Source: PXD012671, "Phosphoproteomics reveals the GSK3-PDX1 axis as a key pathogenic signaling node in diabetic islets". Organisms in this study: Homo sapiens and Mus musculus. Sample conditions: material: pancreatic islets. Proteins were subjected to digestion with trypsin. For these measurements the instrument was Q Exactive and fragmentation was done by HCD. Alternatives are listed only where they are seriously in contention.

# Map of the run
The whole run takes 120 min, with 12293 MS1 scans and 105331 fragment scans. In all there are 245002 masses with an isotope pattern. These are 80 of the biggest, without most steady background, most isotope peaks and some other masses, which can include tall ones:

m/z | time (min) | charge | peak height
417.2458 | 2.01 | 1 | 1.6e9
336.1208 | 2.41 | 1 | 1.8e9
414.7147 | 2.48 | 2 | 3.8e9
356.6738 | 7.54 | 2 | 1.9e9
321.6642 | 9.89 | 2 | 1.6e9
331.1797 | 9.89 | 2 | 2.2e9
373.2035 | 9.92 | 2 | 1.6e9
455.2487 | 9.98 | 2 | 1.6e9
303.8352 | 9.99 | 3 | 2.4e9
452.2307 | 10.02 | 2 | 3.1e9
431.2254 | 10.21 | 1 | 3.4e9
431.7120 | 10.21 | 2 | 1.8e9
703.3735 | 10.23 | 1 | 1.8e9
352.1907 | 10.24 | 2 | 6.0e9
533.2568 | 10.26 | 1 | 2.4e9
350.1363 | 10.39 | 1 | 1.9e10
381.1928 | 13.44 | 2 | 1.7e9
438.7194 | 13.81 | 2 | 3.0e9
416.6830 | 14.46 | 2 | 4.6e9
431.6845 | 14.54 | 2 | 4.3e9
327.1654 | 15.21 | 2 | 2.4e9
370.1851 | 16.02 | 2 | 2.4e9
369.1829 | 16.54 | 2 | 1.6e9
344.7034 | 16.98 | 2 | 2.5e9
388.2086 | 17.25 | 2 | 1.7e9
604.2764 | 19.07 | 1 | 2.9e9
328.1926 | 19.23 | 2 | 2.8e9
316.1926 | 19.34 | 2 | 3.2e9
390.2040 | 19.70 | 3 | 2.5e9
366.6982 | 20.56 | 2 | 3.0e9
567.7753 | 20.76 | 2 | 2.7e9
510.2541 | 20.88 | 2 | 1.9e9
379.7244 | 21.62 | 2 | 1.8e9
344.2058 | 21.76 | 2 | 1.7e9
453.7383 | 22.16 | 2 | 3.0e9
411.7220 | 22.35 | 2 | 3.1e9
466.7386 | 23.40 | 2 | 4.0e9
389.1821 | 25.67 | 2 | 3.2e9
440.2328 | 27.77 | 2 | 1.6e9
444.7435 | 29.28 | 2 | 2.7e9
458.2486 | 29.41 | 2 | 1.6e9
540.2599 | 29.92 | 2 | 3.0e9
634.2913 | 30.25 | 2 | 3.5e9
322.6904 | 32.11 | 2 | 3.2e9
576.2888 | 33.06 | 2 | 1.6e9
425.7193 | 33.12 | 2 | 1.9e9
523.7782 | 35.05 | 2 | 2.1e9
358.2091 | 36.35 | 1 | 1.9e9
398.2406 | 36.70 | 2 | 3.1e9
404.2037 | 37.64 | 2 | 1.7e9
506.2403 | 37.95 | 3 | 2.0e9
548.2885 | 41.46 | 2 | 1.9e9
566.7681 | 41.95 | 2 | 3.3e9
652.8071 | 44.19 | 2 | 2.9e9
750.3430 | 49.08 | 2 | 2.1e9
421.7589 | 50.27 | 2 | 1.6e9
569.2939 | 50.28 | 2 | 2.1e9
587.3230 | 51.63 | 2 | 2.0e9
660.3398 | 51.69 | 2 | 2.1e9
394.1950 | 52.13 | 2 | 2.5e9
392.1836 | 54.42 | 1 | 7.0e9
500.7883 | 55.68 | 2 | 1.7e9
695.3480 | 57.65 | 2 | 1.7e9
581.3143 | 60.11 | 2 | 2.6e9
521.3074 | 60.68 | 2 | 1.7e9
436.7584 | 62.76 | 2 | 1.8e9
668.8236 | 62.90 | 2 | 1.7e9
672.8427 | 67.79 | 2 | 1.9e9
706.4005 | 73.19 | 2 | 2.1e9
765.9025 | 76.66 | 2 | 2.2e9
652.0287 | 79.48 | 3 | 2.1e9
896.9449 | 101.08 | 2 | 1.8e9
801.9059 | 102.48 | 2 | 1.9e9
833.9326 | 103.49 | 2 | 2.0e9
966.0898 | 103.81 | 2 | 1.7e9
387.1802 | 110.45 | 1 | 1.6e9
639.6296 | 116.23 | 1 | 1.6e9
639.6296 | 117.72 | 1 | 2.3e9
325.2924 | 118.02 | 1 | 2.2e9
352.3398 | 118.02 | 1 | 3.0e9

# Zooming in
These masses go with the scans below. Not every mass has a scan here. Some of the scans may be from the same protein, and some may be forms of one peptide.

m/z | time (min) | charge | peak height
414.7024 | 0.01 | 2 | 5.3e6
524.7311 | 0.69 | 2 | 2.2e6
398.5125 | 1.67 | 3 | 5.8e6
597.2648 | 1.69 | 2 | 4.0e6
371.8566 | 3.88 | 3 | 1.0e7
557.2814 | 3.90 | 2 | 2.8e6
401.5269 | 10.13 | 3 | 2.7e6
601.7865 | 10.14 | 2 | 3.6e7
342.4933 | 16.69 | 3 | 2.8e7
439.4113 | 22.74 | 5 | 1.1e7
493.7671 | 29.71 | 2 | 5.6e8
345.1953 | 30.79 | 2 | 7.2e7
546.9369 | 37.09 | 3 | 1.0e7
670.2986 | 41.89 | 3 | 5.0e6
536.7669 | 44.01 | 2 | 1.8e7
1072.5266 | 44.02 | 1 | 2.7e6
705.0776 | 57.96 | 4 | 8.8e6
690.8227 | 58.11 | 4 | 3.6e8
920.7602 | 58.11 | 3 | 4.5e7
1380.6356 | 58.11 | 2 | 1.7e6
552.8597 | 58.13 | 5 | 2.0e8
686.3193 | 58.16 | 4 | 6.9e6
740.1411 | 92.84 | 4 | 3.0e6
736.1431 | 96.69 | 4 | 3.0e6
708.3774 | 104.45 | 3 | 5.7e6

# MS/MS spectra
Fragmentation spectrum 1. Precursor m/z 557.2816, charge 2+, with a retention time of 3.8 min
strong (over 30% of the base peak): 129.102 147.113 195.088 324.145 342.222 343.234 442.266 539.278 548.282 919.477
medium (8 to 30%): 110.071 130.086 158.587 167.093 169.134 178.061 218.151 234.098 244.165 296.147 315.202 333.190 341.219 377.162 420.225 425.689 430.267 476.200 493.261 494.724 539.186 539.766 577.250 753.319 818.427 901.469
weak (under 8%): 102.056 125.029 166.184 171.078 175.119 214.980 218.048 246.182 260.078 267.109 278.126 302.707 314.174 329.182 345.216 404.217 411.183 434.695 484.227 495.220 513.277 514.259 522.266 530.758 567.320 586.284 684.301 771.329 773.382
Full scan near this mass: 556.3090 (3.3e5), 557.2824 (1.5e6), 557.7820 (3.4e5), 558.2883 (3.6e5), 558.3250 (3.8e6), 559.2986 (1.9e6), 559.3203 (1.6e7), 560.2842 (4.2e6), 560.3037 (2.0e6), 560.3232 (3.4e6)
Assigned peaks: 147.113 = y(1)+ +K; 246.182 = y(2)+ +V; 343.234 = y(3)+ +P; 430.267 = y(4)+ +S; 567.320 = y(5)+ +H; 818.427 = y(8)+ +GGH; 919.477 = y(9)+ +T; 195.088 = b(2)+ +GH; 684.301 = b(7)+; 771.329 = b(8)+ +S; 434.695 = b(9)++ +P; 484.227 = b(10)++ +V; 129.102 = y(1)-H2O+; 130.086 = y(1)-NH3+; 901.469 = y(9)-H2O+; 278.126 = b(3)-H2O+; 753.319 = b(8)-H2O+; 377.162 = b(8)-H2O++; 425.689 = b(9)-H2O++; 167.093 = a(2)+; 548.282 = prec-H2O++; 110.071 = immonium H
Plausible peptides:
- GHTGGHHSPVK (near certain, 99%)

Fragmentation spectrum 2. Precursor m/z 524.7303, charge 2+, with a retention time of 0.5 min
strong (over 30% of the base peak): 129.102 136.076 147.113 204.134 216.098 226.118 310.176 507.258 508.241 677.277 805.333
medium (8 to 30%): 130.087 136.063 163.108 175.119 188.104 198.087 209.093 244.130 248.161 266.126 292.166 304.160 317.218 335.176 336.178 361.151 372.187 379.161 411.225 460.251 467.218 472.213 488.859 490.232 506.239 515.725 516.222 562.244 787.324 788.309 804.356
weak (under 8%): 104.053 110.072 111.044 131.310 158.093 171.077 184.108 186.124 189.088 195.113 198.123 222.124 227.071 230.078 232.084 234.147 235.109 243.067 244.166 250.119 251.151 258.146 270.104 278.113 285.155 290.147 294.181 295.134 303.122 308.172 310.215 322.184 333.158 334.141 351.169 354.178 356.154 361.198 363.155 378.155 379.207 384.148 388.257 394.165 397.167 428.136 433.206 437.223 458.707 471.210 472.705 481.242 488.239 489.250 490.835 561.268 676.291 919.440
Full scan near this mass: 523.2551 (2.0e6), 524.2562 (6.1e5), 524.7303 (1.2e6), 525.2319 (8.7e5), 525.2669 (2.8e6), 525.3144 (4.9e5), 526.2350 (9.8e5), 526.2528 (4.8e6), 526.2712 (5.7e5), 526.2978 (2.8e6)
Assigned peaks: 175.119 = y(1)+ +R; 304.160 = y(2)+ +Q(+0.98); 433.206 = y(3)+ +E; 562.244 = y(4)+ +E; 677.277 = y(5)+ +D; 805.333 = y(6)+ +Q; 467.218 = y(7)++ +K; 244.130 = b(2)+ +DK; 372.187 = b(3)+ +Q; 158.093 = y(1)-NH3+; 787.324 = y(6)-H2O+; 788.309 = y(6)-NH3+; 394.165 = y(6)-H2O++; 458.707 = y(7)-NH3++; 226.118 = b(2)-H2O+; 354.178 = b(3)-H2O+; 235.109 = b(4)-H2O++; 515.725 = prec-H2O++; 516.222 = prec-NH3++
Plausible peptides:
- DKQDEEQ(+0.98)R (near certain, 99%)

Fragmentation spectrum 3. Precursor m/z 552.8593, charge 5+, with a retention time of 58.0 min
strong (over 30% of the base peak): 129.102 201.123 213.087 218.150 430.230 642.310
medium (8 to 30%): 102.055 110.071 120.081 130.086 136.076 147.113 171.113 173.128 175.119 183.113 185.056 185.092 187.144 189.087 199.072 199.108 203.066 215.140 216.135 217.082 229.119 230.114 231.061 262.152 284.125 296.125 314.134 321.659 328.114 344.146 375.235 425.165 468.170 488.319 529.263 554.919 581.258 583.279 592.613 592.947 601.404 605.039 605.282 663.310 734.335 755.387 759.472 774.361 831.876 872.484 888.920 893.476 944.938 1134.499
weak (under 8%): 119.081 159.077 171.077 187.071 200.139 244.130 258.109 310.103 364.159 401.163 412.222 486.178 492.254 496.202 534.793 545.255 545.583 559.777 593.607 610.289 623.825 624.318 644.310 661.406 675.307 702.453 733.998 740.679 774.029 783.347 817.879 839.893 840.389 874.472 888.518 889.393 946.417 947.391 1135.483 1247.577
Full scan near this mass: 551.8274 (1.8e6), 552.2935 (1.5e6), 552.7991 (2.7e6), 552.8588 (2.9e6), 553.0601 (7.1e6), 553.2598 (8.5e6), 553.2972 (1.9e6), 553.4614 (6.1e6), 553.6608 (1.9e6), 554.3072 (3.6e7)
Assigned peaks: 147.113 = y(1)+ +K; 218.150 = y(2)+ +A; 430.230 = y(4)+ +PD; 545.255 = y(5)+ +D; 642.310 = y(6)+ +P; 321.659 = y(6)++; 755.387 = y(7)+ +I; 559.777 = y(10)++ +PEH; 623.825 = y(11)++ +K; 944.938 = y(16)++; 774.029 = y(20)+++; 229.119 = b(2)+ +ID; 344.146 = b(3)+ +D; 129.102 = y(1)-H2O+; 130.086 = y(1)-NH3+; 200.139 = y(2)-H2O+; 412.222 = y(4)-H2O+; 201.123 = a(2)+; 284.125 = internal-PDA; 296.125 = internal-DPT-H2O; 314.134 = internal-DPT; 328.114 = internal-DDP; 364.159 = internal-PEH; 425.165 = internal-PDPD; 492.254 = internal-KPEH; 496.202 = internal-PDPDA; 529.263 = internal-PTDSK; 102.055 = immonium E; 110.071 = immonium H; 774.361 = y(20)+++ isotope
Plausible peptides:
- IDDPTDSKPEDWDKPEHIPDPDAK (near certain, 99%)

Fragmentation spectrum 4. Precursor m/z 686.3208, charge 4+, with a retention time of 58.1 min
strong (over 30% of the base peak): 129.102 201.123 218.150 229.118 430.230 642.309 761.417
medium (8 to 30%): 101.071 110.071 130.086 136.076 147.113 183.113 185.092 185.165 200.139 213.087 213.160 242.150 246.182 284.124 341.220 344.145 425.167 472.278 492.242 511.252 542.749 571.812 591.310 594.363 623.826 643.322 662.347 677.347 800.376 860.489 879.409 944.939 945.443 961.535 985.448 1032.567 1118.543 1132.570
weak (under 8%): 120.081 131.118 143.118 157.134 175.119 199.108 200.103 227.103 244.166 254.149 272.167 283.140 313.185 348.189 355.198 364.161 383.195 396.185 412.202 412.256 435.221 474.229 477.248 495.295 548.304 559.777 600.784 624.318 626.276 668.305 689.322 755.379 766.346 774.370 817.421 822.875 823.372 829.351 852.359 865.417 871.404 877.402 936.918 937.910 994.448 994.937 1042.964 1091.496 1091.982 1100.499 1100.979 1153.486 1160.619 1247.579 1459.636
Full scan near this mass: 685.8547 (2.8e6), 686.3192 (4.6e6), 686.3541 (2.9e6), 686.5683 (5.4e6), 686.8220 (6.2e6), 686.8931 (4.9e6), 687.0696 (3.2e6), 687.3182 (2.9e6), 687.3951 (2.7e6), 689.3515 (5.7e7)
Assigned peaks: 147.113 = y(1)+ +K; 218.150 = y(2)+ +A; 430.230 = y(4)+ +PD; 642.309 = y(6)+ +PD; 511.252 = y(9)++ +EHI; 1118.543 = y(10)+ +P; 559.777 = y(10)++; 623.826 = y(11)++ +K; 944.939 = y(16)++; 800.376 = y(21)+++; 229.118 = b(2)+ +ID; 344.145 = b(3)+ +D; 129.102 = y(1)-H2O+; 130.086 = y(1)-NH3+; 200.139 = y(2)-H2O+; 823.372 = y(14)-NH3++; 201.123 = a(2)+; 284.124 = internal-PDA; 313.185 = internal-SKP; 355.198 = internal-KPE; 364.161 = internal-PEH; 425.167 = internal-PDPD; 477.248 = internal-PEHI; 689.322 = internal-PEHIPD; 110.071 = immonium H; 945.443 = y(16)++ isotope
Plausible peptides:
- IDDPTD(-18.01)SKPEDWDKPEHIPDPDAK (toss-up, 45%)
- IDDPT(-18.01)DSKPEDWDKPEHIPDPDAK (long shot, 15%)
- IDDPTDSKPED(-18.01)WDKPEHIPDPDAK (long shot, 15%)
- IDDPTDS(-18.01)KPEDWDKPEHIPDPDAK (long shot, 10%)
- anything else (long shot, 15%)

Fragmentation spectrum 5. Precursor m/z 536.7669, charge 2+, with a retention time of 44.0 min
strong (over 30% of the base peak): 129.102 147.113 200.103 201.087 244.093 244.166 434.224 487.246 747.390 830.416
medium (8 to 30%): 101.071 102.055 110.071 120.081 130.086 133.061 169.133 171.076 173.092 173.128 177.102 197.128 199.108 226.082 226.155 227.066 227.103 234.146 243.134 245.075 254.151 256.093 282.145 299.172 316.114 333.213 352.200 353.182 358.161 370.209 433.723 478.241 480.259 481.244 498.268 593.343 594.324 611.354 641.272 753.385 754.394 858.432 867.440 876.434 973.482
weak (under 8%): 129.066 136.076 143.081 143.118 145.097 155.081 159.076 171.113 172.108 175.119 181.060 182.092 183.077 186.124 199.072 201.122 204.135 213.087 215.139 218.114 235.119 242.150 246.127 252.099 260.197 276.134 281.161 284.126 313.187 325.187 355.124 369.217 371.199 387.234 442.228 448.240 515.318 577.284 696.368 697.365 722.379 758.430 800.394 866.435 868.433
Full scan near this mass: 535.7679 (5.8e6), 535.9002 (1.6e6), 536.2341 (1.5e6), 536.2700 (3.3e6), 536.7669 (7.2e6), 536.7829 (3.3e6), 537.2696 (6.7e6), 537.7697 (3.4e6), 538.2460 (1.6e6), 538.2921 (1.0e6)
Assigned peaks: 218.114 = y(2)+ +QA; 200.103 = b(2)+ +QA; 299.172 = b(3)+ +V; 370.209 = b(4)+ +A; 498.268 = b(5)+ +Q; 611.354 = b(6)+ +L; 201.087 = y(2)-NH3+; 316.114 = y(3)-NH3+; 182.092 = b(2)-H2O+; 183.077 = b(2)-NH3+; 281.161 = b(3)-H2O+; 282.145 = b(3)-NH3+; 352.200 = b(4)-H2O+; 353.182 = b(4)-NH3+; 480.259 = b(5)-H2O+; 481.244 = b(5)-NH3+; 593.343 = b(6)-H2O+; 594.324 = b(6)-NH3+; 722.379 = b(7)-H2O+; 101.071 = a(1)+; 172.108 = a(2)+; 242.150 = internal-AVA; 313.187 = internal-AQL; 358.161 = internal-LED; 442.228 = internal-AQLE; 102.055 = immonium E
Plausible peptides:
- QAVAQLEDQA (near certain, 99%)
Probable second peptide in the scan: VPEGLEDVSK/2 at m/z 536.78, with 147.113 = y(1)+; 197.128 = b(2)+; 234.146 = y(2)+; 333.213 = y(3)+; 448.240 = y(4)+; 577.284 = y(5)+; 747.390 = y(7)+; 876.434 = y(8)+; 973.482 = y(9)+

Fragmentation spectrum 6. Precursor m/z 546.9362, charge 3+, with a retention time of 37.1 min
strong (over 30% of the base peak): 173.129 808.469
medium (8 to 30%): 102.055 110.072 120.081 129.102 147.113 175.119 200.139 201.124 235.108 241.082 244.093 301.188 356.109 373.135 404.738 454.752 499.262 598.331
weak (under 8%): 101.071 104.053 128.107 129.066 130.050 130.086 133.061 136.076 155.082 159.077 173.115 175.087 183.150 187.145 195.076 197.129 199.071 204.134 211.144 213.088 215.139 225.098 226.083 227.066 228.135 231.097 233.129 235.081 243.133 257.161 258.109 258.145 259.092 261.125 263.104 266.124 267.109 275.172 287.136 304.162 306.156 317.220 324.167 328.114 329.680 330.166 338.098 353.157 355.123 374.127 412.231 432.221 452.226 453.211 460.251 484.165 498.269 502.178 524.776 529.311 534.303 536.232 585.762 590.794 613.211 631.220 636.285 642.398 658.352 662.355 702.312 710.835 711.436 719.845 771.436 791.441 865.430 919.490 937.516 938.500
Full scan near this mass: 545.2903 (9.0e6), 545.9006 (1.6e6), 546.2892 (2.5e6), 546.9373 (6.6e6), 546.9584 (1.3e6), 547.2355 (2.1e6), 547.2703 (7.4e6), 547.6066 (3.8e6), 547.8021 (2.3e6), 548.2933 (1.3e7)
Assigned peaks: 147.113 = y(1)+ +K; 275.172 = y(2)+ +Q; 412.231 = y(3)+ +H; 499.262 = y(4)+ +S; 598.331 = y(5)+ +V; 808.469 = y(7)+ +PI; 404.738 = y(7)++; 937.516 = y(8)+ +E; 719.845 = y(12)++; 201.124 = b(2)+ +SL; 330.166 = b(3)+ +E; 129.102 = y(1)-H2O+; 130.086 = y(1)-NH3+; 257.161 = y(2)-H2O+; 258.145 = y(2)-NH3+; 791.441 = y(7)-NH3+; 460.251 = y(8)-H2O++; 524.776 = y(9)-NH3++; 710.835 = y(12)-H2O++; 173.129 = a(2)+; 183.150 = internal-PI-CO; 211.144 = internal-PI; 215.139 = internal-LE-CO; 225.098 = internal-SH; 231.097 = internal-EE-CO; 241.082 = internal-EE-H2O; 243.133 = internal-LE; 244.093 = internal-DQ; 258.109 = internal-QE; 259.092 = internal-EE; 266.124 = internal-HQ; 306.156 = internal-VSH-H2O; 324.167 = internal-VSH; 353.157 = internal-SHQ; 355.123 = internal-EDQ-H2O; 373.135 = internal-EDQ; 452.226 = internal-VSHQ; 502.178 = internal-EEDQ; 534.303 = internal-PIVSH; 101.071 = immonium Q; 102.055 = immonium E; 110.072 = immonium H
Plausible peptides:
- SLEEDQEPIVSHQK (near certain, 99%)

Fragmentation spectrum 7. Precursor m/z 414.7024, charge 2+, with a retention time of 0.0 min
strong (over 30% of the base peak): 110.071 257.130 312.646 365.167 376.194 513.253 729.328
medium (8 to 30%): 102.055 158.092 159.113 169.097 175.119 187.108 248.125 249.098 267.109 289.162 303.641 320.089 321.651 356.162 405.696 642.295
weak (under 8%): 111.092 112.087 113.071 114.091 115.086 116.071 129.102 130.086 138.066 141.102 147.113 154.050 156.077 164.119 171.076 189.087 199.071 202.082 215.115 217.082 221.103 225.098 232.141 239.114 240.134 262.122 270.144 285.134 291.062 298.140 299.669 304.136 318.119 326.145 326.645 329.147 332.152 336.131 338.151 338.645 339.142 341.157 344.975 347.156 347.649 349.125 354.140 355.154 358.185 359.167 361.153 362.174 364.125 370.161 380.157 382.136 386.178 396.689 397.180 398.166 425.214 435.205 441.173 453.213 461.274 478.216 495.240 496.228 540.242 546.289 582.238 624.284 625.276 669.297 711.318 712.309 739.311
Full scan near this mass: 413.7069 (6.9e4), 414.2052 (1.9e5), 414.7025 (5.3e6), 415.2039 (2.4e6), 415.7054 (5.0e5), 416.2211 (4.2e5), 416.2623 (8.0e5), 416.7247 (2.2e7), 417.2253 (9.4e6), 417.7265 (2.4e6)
Assigned peaks: 175.119 = y(1)+ +R; 232.141 = y(2)+ +G; 289.162 = y(3)+ +G; 376.194 = y(4)+ +S; 513.253 = y(5)+ +H; 257.130 = y(5)++; 642.295 = y(6)+ +E; 321.651 = y(6)++; 729.328 = y(7)+ +S; 365.167 = y(7)++; 187.108 = b(2)+ +VS; 453.213 = b(4)+ +EH; 540.242 = b(5)+ +S; 158.092 = y(1)-NH3+; 215.115 = y(2)-NH3+; 358.185 = y(4)-H2O+; 359.167 = y(4)-NH3+; 495.240 = y(5)-H2O+; 496.228 = y(5)-NH3+; 248.125 = y(5)-H2O++; 624.284 = y(6)-H2O+; 312.646 = y(6)-H2O++; 711.318 = y(7)-H2O+; 356.162 = y(7)-H2O++; 169.097 = b(2)-H2O+; 298.140 = b(3)-H2O+; 159.113 = a(2)+; 425.214 = a(4)+; 405.696 = prec-H2O++; 189.087 = internal-SE-CO; 199.071 = internal-SE-H2O; 202.082 = internal-SGG; 217.082 = internal-SE; 225.098 = internal-HS; 239.114 = internal-EH-CO; 249.098 = internal-EH-H2O; 267.109 = internal-EH; 336.131 = internal-SEH-H2O; 339.142 = internal-HSGG; 354.140 = internal-SEH; 441.173 = internal-SEHS; 102.055 = immonium E; 110.071 = immonium H; 112.087 = immonium R-NH3
Plausible peptides:
- VSEHSGGR (near certain, 99%)

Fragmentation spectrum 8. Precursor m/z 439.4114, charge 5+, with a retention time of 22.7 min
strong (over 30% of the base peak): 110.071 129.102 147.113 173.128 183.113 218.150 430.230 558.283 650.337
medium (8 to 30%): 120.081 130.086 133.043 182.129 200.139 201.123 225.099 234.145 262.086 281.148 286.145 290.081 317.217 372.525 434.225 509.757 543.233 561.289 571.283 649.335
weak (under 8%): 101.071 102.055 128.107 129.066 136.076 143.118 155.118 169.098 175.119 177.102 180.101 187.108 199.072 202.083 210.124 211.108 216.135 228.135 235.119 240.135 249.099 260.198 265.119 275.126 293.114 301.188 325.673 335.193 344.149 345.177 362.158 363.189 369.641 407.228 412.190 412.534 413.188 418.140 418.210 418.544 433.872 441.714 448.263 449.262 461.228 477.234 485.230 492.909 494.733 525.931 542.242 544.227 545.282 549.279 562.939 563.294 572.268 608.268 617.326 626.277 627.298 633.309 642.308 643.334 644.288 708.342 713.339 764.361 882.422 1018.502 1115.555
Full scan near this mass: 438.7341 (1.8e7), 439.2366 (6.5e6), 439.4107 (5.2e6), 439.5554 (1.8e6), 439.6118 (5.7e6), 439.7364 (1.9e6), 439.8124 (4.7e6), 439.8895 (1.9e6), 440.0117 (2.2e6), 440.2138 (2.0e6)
Assigned peaks: 147.113 = y(1)+ +K; 234.145 = y(2)+ +S; 363.189 = y(3)+ +E; 434.225 = y(4)+ +A; 571.283 = y(5)+ +H; 286.145 = y(5)++; 708.342 = y(6)+ +H; 461.228 = y(9)++ +AAA; 1018.502 = y(10)+ +P; 509.757 = y(10)++; 1115.555 = y(11)+ +P; 558.283 = y(11)++; 372.525 = y(11)+++; 418.210 = y(12)+++ +H; 492.909 = y(14)+++ +SH; 525.931 = y(15)+++ +V; 201.123 = b(2)+ +SL; 129.102 = y(1)-H2O+; 130.086 = y(1)-NH3+; 216.135 = y(2)-H2O+; 345.177 = y(3)-H2O+; 549.279 = y(11)-H2O++; 183.113 = b(2)-H2O+; 173.128 = a(2)+; 240.135 = internal-PAA; 344.149 = internal-SHH-H2O; 362.158 = internal-SHH; 418.140 = internal-C(+57.02)EQ; 545.282 = internal-PPAAAH; 101.071 = immonium Q; 102.055 = immonium E; 110.071 = immonium H; 133.043 = immonium C(cam); 418.544 = y(12)+++ isotope
Plausible peptides:
- SLC(+57.02)EQVSHHPPAAAHHAESK (likely, 70%)
- SIC(+57.02)EQVSHHPPAAAHHAESK (long shot, 30%)

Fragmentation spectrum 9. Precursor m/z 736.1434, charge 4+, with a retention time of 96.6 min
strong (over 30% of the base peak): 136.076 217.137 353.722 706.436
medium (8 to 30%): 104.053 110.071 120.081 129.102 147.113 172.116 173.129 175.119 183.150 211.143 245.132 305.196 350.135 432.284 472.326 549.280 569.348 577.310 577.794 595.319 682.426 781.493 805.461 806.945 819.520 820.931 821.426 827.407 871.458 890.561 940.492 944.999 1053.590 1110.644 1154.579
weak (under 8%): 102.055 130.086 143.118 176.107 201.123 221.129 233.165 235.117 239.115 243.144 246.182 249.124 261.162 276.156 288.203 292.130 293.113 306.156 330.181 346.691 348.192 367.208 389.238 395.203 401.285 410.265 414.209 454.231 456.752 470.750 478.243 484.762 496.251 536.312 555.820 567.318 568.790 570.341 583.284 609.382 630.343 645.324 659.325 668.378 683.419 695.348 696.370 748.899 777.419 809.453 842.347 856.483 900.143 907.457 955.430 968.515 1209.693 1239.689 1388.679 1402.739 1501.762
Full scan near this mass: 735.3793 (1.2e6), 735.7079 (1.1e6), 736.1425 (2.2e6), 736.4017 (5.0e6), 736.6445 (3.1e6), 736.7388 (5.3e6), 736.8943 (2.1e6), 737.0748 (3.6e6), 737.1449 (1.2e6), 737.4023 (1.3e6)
Assigned peaks: 147.113 = y(1)+ +K; 246.182 = y(2)+ +V; 173.129 = y(3)++ +V; 432.284 = y(4)+ +S; 682.426 = y(6)+ +IH; 781.493 = y(7)+ +V; 1209.693 = y(11)+; 748.899 = y(14)++ +GTE; 777.419 = y(15)++ +G; 820.931 = y(16)++ +S; 871.458 = y(17)++ +T; 944.999 = y(18)++ +F; 245.132 = b(2)+ +MI; 827.407 = b(8)+; 414.209 = b(8)++; 940.492 = b(9)+ +I; 470.750 = b(9)++; 129.102 = y(1)-H2O+; 130.086 = y(1)-NH3+; 695.348 = b(7)-NH3+; 217.137 = a(2)+; 243.144 = internal-GGK; 454.231 = internal-PQDI; 567.318 = internal-PQDII; 102.055 = immonium E; 104.053 = immonium M; 110.071 = immonium H; 120.081 = immonium F; 821.426 = y(16)++ isotope
Plausible peptides:
- MIGGKPQDIIFTSGGTESNNLVIHSVVK (near certain, 99%)

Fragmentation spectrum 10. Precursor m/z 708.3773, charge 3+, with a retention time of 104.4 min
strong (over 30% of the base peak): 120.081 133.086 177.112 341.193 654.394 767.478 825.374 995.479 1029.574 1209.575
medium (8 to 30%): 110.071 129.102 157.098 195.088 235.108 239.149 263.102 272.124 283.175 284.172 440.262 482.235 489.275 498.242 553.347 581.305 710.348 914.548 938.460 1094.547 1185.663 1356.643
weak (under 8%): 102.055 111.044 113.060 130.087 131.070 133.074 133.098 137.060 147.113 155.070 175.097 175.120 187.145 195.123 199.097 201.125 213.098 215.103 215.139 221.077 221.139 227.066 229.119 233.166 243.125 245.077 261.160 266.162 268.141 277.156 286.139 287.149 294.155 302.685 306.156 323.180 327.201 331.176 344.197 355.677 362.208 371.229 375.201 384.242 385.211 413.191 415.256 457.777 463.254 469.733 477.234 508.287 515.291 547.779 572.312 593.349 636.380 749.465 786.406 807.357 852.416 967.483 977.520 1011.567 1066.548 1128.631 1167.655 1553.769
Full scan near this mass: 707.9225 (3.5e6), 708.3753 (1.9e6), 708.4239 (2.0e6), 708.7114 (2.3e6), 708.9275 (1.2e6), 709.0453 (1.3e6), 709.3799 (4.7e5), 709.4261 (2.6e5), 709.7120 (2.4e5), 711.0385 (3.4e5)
Assigned peaks: 147.113 = y(1)+ +K; 284.172 = y(2)+ +H; 341.193 = y(3)+ +G; 440.262 = y(4)+ +V; 553.347 = y(5)+ +I; 654.394 = y(6)+ +T; 767.478 = y(7)+ +L; 384.242 = y(7)++; 914.548 = y(8)+ +F; 457.777 = y(8)++; 1029.574 = y(9)+ +D; 515.291 = y(9)++; 1185.663 = y(11)+ +GV; 268.141 = b(2)+ +(-17.03)-QR; 482.235 = b(4)+ +VD; 581.305 = b(5)+ +V; 710.348 = b(6)+ +E; 355.677 = b(6)++; 825.374 = b(7)+ +D; 413.191 = b(7)++; 938.460 = b(8)+ +L; 469.733 = b(8)++; 995.479 = b(9)+ +G; 498.242 = b(9)++; 1094.547 = b(10)+ +V; 547.779 = b(10)++; 1209.575 = b(11)+ +D; 1356.643 = b(12)+ +F; 129.102 = y(1)-H2O+; 130.087 = y(1)-NH3+; 266.162 = y(2)-H2O+; 636.380 = y(6)-H2O+; 749.465 = y(7)-H2O+; 1011.567 = y(9)-H2O+; 1167.655 = y(11)-H2O+; 807.357 = b(7)-H2O+; 967.483 = a(9)+; 1066.548 = a(10)+; 157.098 = internal-GV; 187.145 = internal-LT-CO; 195.088 = internal-GH; 201.125 = internal-VE-CO; 215.103 = internal-VD; 215.139 = internal-LT; 227.066 = internal-ED-H2O; 229.119 = internal-VE; 233.166 = internal-FL-CO; 235.108 = internal-DF-CO; 245.077 = internal-ED; 261.160 = internal-FL; 263.102 = internal-DF; 272.124 = internal-GVD; 286.139 = internal-DLG; 294.155 = internal-VGH; 344.197 = internal-FLT-H2O; 362.208 = internal-FLT; 371.229 = internal-TIVG; 385.211 = internal-DLGV; 477.234 = internal-DFLT; 102.055 = immonium E; 110.071 = immonium H; 120.081 = immonium F
Plausible peptides:
- (-17.03)-QRVDVEDLGVDFLTIVGHK (near certain, 99%)

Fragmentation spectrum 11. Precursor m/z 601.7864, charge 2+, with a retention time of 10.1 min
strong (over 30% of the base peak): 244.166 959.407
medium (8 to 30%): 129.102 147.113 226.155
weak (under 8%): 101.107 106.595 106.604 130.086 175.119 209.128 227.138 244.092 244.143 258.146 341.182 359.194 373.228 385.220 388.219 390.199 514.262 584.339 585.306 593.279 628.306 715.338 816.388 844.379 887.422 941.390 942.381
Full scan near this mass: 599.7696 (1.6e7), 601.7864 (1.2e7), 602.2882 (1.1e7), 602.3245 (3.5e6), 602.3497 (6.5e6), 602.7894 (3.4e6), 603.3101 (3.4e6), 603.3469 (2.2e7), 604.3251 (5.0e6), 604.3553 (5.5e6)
Assigned peaks: 147.113 = y(1)+ +K; 244.166 = y(2)+ +P; 359.194 = y(3)+ +D; 385.220 = b(3)+ +REV; 514.262 = b(4)+ +E; 628.306 = b(5)+ +N; 715.338 = b(6)+ +S; 844.379 = b(7)+ +E; 959.407 = b(8)+ +D; 129.102 = y(1)-H2O+; 130.086 = y(1)-NH3+; 226.155 = y(2)-H2O+; 227.138 = y(2)-NH3+; 341.182 = y(3)-H2O+; 941.390 = b(8)-H2O+; 942.381 = b(8)-NH3+; 816.388 = a(7)+; 593.279 = prec-NH3++; 244.092 = internal-EN; 101.107 = immonium K
Plausible peptides:
- REVENSEDPK (near certain, 99%)

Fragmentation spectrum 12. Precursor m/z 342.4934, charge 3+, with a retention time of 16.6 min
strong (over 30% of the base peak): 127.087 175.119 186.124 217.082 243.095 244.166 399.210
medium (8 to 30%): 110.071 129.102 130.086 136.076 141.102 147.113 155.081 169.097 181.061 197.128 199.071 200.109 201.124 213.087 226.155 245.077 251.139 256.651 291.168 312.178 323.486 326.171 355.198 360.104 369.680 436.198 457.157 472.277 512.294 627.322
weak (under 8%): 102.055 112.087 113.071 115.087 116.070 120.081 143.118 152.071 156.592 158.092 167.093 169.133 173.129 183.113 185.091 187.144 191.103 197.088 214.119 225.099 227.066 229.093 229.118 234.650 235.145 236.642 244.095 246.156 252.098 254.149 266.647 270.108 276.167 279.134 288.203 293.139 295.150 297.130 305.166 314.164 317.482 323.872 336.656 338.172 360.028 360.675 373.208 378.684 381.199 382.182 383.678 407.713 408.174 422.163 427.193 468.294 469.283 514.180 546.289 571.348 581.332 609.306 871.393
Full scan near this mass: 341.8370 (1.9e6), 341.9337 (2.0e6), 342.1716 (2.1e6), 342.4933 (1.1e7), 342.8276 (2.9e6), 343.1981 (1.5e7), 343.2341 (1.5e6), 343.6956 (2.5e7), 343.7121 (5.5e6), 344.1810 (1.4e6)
Assigned peaks: no ion series assigned
Plausible peptides: no reliable match

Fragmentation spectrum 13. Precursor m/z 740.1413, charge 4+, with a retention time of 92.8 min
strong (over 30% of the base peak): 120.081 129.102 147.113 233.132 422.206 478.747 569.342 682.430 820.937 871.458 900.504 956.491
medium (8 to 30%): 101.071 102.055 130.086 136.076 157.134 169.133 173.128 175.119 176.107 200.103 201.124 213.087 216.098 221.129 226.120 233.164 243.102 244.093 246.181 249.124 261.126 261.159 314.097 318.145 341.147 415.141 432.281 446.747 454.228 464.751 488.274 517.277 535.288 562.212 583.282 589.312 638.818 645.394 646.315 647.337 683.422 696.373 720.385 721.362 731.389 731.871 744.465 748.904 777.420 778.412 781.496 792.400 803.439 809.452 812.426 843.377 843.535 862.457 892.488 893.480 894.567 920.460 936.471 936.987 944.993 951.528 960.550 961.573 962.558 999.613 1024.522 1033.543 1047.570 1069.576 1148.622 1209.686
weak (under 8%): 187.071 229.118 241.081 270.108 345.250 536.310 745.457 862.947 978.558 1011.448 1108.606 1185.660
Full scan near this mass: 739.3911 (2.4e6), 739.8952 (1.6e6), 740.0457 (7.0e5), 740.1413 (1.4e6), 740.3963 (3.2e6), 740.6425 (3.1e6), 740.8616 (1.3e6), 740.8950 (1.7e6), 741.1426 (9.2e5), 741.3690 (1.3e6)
Relative to scan 9, the neutral mass is about 15.99 Da heavier. The peaks in common include that scan's y(6)+, y(7)+, y(11)+, y(14)++, y(15)++, y(16)++, y(17)++ and y(18)++. Moved by the same mass, divided by the ion's charge: scan 9's b(2)+ to 261.126, b(8)++ to 422.206, b(9)+ to 956.491, b(9)++ to 478.747.
Assigned peaks: 147.113 = y(1)+ +K; 246.181 = y(2)+ +V; 345.250 = y(3)+ +V; 173.128 = y(3)++; 432.281 = y(4)+ +S; 569.342 = y(5)+ +H; 682.430 = y(6)+ +I; 781.496 = y(7)+ +V; 894.567 = y(8)+ +L; 1209.686 = y(11)+ +SNN; 748.904 = y(14)++ +GTE; 777.420 = y(15)++ +G; 820.937 = y(16)++ +S; 871.458 = y(17)++ +T; 944.993 = y(18)++ +F; 261.126 = b(2)+ +M(+15.99)I; 318.145 = b(3)+ +G; 422.206 = b(8)++; 956.491 = b(9)+ +I; 478.747 = b(9)++; 1069.576 = b(10)+ +I; 535.288 = b(10)++; 129.102 = y(1)-H2O+; 130.086 = y(1)-NH3+; 812.426 = y(16)-NH3++; 862.457 = y(17)-H2O++; 862.947 = y(17)-NH3++; 936.471 = y(18)-NH3++; 583.282 = b(6)-NH3+; 892.488 = b(9)-CH4SO+; 233.132 = a(2)+; 201.124 = internal-DI-CO; 216.098 = internal-GGT; 221.129 = internal-FT-CO; 226.120 = internal-PQ; 229.118 = internal-DI; 233.164 = internal-IF-CO; 244.093 = internal-QD; 249.124 = internal-FT; 261.159 = internal-IF; 341.147 = internal-PQD; 454.228 = internal-PQDI; 101.071 = immonium Q; 102.055 = immonium E; 120.081 = immonium F
Plausible peptides:
- M(+15.99)IGGKPQDIIFTSGGTESNNLVIHSVVK (near certain, 99%)

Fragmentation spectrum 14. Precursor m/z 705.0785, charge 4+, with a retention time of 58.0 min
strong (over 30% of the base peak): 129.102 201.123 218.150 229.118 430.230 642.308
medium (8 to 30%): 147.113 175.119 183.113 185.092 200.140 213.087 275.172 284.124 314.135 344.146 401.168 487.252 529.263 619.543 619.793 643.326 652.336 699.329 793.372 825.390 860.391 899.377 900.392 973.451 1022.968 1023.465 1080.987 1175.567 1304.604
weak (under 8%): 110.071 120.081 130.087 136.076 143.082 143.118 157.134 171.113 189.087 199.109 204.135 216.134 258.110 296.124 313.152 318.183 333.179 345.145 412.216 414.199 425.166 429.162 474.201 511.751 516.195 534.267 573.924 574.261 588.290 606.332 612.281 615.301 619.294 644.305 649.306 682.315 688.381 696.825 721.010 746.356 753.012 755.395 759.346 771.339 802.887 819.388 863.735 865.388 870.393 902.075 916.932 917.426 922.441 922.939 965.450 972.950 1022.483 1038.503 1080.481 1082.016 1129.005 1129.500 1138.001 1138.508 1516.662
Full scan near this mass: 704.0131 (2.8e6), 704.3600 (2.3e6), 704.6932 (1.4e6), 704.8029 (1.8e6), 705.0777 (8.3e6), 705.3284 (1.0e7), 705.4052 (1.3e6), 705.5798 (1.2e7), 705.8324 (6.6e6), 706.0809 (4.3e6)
Against scan 3, this peptide measures about 57.02 Da heavier. The peaks in common include scan 3's b(2)+, b(3)+, y(1)+, y(2)+, y(4)+, y(6)+ and y(7)+. Moved by the same mass, divided by the ion's charge: scan 3's y(10)++ to 588.290, y(11)++ to 652.336, y(16)++ to 973.451.
Assigned peaks: 147.113 = y(1)+ +K; 218.150 = y(2)+ +A; 333.179 = y(3)+ +D; 430.230 = y(4)+ +P; 642.308 = y(6)+ +PD; 755.395 = y(7)+ +I; 1175.567 = y(10)+ +PEH(+57.02); 588.290 = y(10)++; 652.336 = y(11)++ +K; 802.887 = y(13)++ +WD; 860.391 = y(14)++ +D; 973.451 = y(16)++ +PE; 649.306 = y(16)+++; 721.010 = y(18)+++ +SK; 759.346 = y(19)+++ +D; 825.390 = y(21)+++ +PT; 619.294 = y(21)++++; 863.735 = y(22)+++ +D; 902.075 = y(23)+++ +D; 229.118 = b(2)+ +ID; 344.146 = b(3)+ +D; 870.393 = b(15)++; 129.102 = y(1)-H2O+; 130.087 = y(1)-NH3+; 200.140 = y(2)-H2O+; 412.216 = y(4)-H2O+; 643.326 = y(11)-H2O++; 1080.481 = b(10)-H2O+; 201.123 = a(2)+; 171.113 = internal-PT-CO; 185.092 = internal-DP-CO; 199.109 = internal-PT; 213.087 = internal-DP; 216.134 = internal-SK; 284.124 = internal-PDA; 296.124 = internal-DPT-H2O; 314.135 = internal-DPT; 401.168 = internal-PTDS; 425.166 = internal-PDPD; 429.162 = internal-DDPT; 529.263 = internal-PTDSK; 534.267 = internal-PEH(+57.02)I; 110.071 = immonium H; 619.543 = y(21)++++ isotope; 619.793 = y(21)++++ 2nd isotope
Plausible peptides:
- IDDPTDSKPEDWDKPEH(+57.02)IPDPDAK (likely, 70%)
- IDDPTDSKPEDWDKPE(+57.02)HIPDPDAK (long shot, 5%)
- anything else (long shot, 25%)

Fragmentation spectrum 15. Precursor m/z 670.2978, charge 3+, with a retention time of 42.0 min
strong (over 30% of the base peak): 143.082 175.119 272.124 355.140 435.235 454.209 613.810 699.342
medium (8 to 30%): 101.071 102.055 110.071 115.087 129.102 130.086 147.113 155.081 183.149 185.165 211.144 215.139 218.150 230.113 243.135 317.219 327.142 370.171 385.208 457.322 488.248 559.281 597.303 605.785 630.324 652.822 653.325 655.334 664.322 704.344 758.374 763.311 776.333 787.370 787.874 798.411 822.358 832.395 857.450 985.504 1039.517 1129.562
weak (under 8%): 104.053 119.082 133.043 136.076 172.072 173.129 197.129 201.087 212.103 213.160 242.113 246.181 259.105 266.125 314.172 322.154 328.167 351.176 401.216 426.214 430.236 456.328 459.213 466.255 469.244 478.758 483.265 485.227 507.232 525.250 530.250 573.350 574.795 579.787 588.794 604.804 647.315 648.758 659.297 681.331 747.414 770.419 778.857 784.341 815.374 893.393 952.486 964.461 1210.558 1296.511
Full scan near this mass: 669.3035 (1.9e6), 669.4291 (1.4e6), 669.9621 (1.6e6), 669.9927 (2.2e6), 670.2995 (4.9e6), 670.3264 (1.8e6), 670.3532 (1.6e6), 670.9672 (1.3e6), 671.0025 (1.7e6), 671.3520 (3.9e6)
Assigned peaks: 175.119 = y(1)+ +R; 322.154 = y(2)+ +M(+15.99); 459.213 = y(3)+ +H; 230.113 = y(3)++; 530.250 = y(4)+ +A; 659.297 = y(5)+ +E; 822.358 = y(6)+ +Y; 893.393 = y(7)+ +A; 1296.511 = y(10)+ +NC(+57.02)E; 648.758 = y(10)++; 763.311 = y(12)++ +TQ; 143.082 = b(2)+ +AA; 272.124 = b(3)+ +E; 385.208 = b(4)+ +L; 466.255 = y(4)-CH4SO+; 115.087 = a(2)+; 314.172 = internal-AEL; 101.071 = immonium Q; 102.055 = immonium E; 104.053 = immonium M; 110.071 = immonium H; 133.043 = immonium C(cam); 136.076 = immonium Y
Plausible peptides:
- AAELVTQNC(+57.02)EAYEAHM(+15.99)R (near certain, 99%)
Probable second peptide in the scan: LPGSGAVQAASPER/2 at m/z 670.35, with 211.144 = b(2)+; 401.216 = y(3)+; 488.248 = y(4)+; 559.281 = y(5)+; 630.324 = y(6)+; 758.374 = y(7)+; 857.450 = y(8)+; 985.504 = y(10)+; 1129.562 = y(12)+

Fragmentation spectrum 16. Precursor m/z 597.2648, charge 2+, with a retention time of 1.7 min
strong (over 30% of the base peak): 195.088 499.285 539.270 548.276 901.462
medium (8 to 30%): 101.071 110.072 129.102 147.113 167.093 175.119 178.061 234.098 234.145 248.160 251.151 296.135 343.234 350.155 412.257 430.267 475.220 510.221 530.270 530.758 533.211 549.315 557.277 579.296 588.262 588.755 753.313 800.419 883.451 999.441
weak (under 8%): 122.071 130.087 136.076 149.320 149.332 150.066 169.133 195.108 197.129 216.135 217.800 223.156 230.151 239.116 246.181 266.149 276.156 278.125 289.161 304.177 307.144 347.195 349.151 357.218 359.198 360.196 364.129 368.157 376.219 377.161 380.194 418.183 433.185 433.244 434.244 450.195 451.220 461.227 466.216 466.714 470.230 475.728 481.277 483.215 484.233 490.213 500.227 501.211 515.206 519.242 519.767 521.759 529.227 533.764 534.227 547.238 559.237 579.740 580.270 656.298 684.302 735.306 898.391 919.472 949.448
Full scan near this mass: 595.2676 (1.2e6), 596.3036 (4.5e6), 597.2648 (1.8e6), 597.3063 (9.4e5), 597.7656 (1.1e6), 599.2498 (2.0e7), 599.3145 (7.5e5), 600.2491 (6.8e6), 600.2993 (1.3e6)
Against scan 1, this peptide measures about 79.97 Da heavier. Recurring here: that scan's b(2)+, b(7)+, y(1)+, y(2)+ and y(3)+. Shifted by that mass: that scan's y(8)+ to 898.391, y(9)+ to 999.441.
Assigned peaks: 147.113 = y(1)+ +K; 246.181 = y(2)+ +V; 343.234 = y(3)+ +P; 898.391 = y(8)+; 999.441 = y(9)+ +T; 500.227 = y(9)++; 195.088 = b(2)+ +GH; 296.135 = b(3)+ +T; 547.238 = b(6)+ +GGH; 684.302 = b(7)+ +H; 129.102 = y(1)-H2O+; 130.087 = y(1)-NH3+; 412.257 = y(4)-H3PO4+; 549.315 = y(5)-H3PO4+; 800.419 = y(8)-H3PO4+; 901.462 = y(9)-H3PO4+; 519.767 = y(10)-H3PO4++; 278.125 = b(3)-H2O+; 529.227 = b(6)-H2O+; 753.313 = b(8)-H3PO4+; 377.161 = b(8)-H3PO4++; 949.448 = b(10)-H3PO4+; 475.220 = b(10)-H3PO4++; 515.206 = b(10)-H2O++; 167.093 = a(2)+; 519.242 = a(6)+; 656.298 = a(7)+; 548.276 = prec-H3PO4++; 588.262 = prec-H2O++; 588.755 = prec-NH3++; 169.133 = internal-PV-CO; 197.129 = internal-PV; 239.116 = internal-HT; 364.129 = internal-S(+79.97)PV; 110.072 = immonium H
Plausible peptides:
- GHTGGHHS(+79.97)PVK (near certain, 98%)

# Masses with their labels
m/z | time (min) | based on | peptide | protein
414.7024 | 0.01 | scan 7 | VSEHSGGR | TXNDC5
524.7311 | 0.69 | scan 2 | DKQDEEQ(+0.98)R | CALR
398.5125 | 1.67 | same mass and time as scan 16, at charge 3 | GHTGGHHS(+79.97)PVK | SCLY
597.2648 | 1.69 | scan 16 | GHTGGHHS(+79.97)PVK | SCLY
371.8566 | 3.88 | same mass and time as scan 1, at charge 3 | GHTGGHHSPVK | SCLY
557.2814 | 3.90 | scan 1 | GHTGGHHSPVK | SCLY
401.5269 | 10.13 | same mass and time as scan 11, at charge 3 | REVENSEDPK | VCL
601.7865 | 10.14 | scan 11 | REVENSEDPK | VCL
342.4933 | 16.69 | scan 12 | unassigned | -
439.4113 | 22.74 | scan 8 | SLC(+57.02)EQVSHHPPAAAHHAESK (I or L uncertain) | OSBP
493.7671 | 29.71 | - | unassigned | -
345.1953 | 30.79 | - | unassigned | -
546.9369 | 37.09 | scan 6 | SLEEDQEPIVSHQK | ELOA
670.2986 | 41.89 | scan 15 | AAELVTQNC(+57.02)EAYEAHM(+15.99)R | SCLY
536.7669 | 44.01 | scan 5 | QAVAQLEDQA | SCLY
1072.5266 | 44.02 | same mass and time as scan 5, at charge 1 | QAVAQLEDQA | SCLY
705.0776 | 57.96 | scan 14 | IDDPTDSKPEDWDKPEH(+57.02)IPDPDAK (uncertain) | CALR, if the peptide is right
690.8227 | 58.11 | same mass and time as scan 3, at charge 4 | IDDPTDSKPEDWDKPEHIPDPDAK | CALR
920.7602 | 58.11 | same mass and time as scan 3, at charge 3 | IDDPTDSKPEDWDKPEHIPDPDAK | CALR
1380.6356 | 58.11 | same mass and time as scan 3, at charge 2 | IDDPTDSKPEDWDKPEHIPDPDAK | CALR
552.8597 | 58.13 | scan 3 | IDDPTDSKPEDWDKPEHIPDPDAK | CALR
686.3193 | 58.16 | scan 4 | IDDPTD(-18.01)SKPEDWDKPEHIPDPDAK (site uncertain) | CALR
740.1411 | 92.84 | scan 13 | M(+15.99)IGGKPQDIIFTSGGTESNNLVIHSVVK | SCLY
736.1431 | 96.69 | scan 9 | MIGGKPQDIIFTSGGTESNNLVIHSVVK | SCLY
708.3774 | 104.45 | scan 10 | (-17.03)-QRVDVEDLGVDFLTIVGHK | SCLY

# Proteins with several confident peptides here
- Scans 1, 5, 9, 10, 13, 15 and 16: 5 peptides of Selenocysteine lyase (SCLY, Q96I15). These scans cover residues 85-112, 122-132, 241-259, 308-324 and 436-445 of its 445 residues.
- Scans 2, 3 and 4: 2 peptides of Calreticulin (CALR, P27797). These scans cover residues 225-248 and 359-366 of its 417 residues. Scan 14 may belong here too.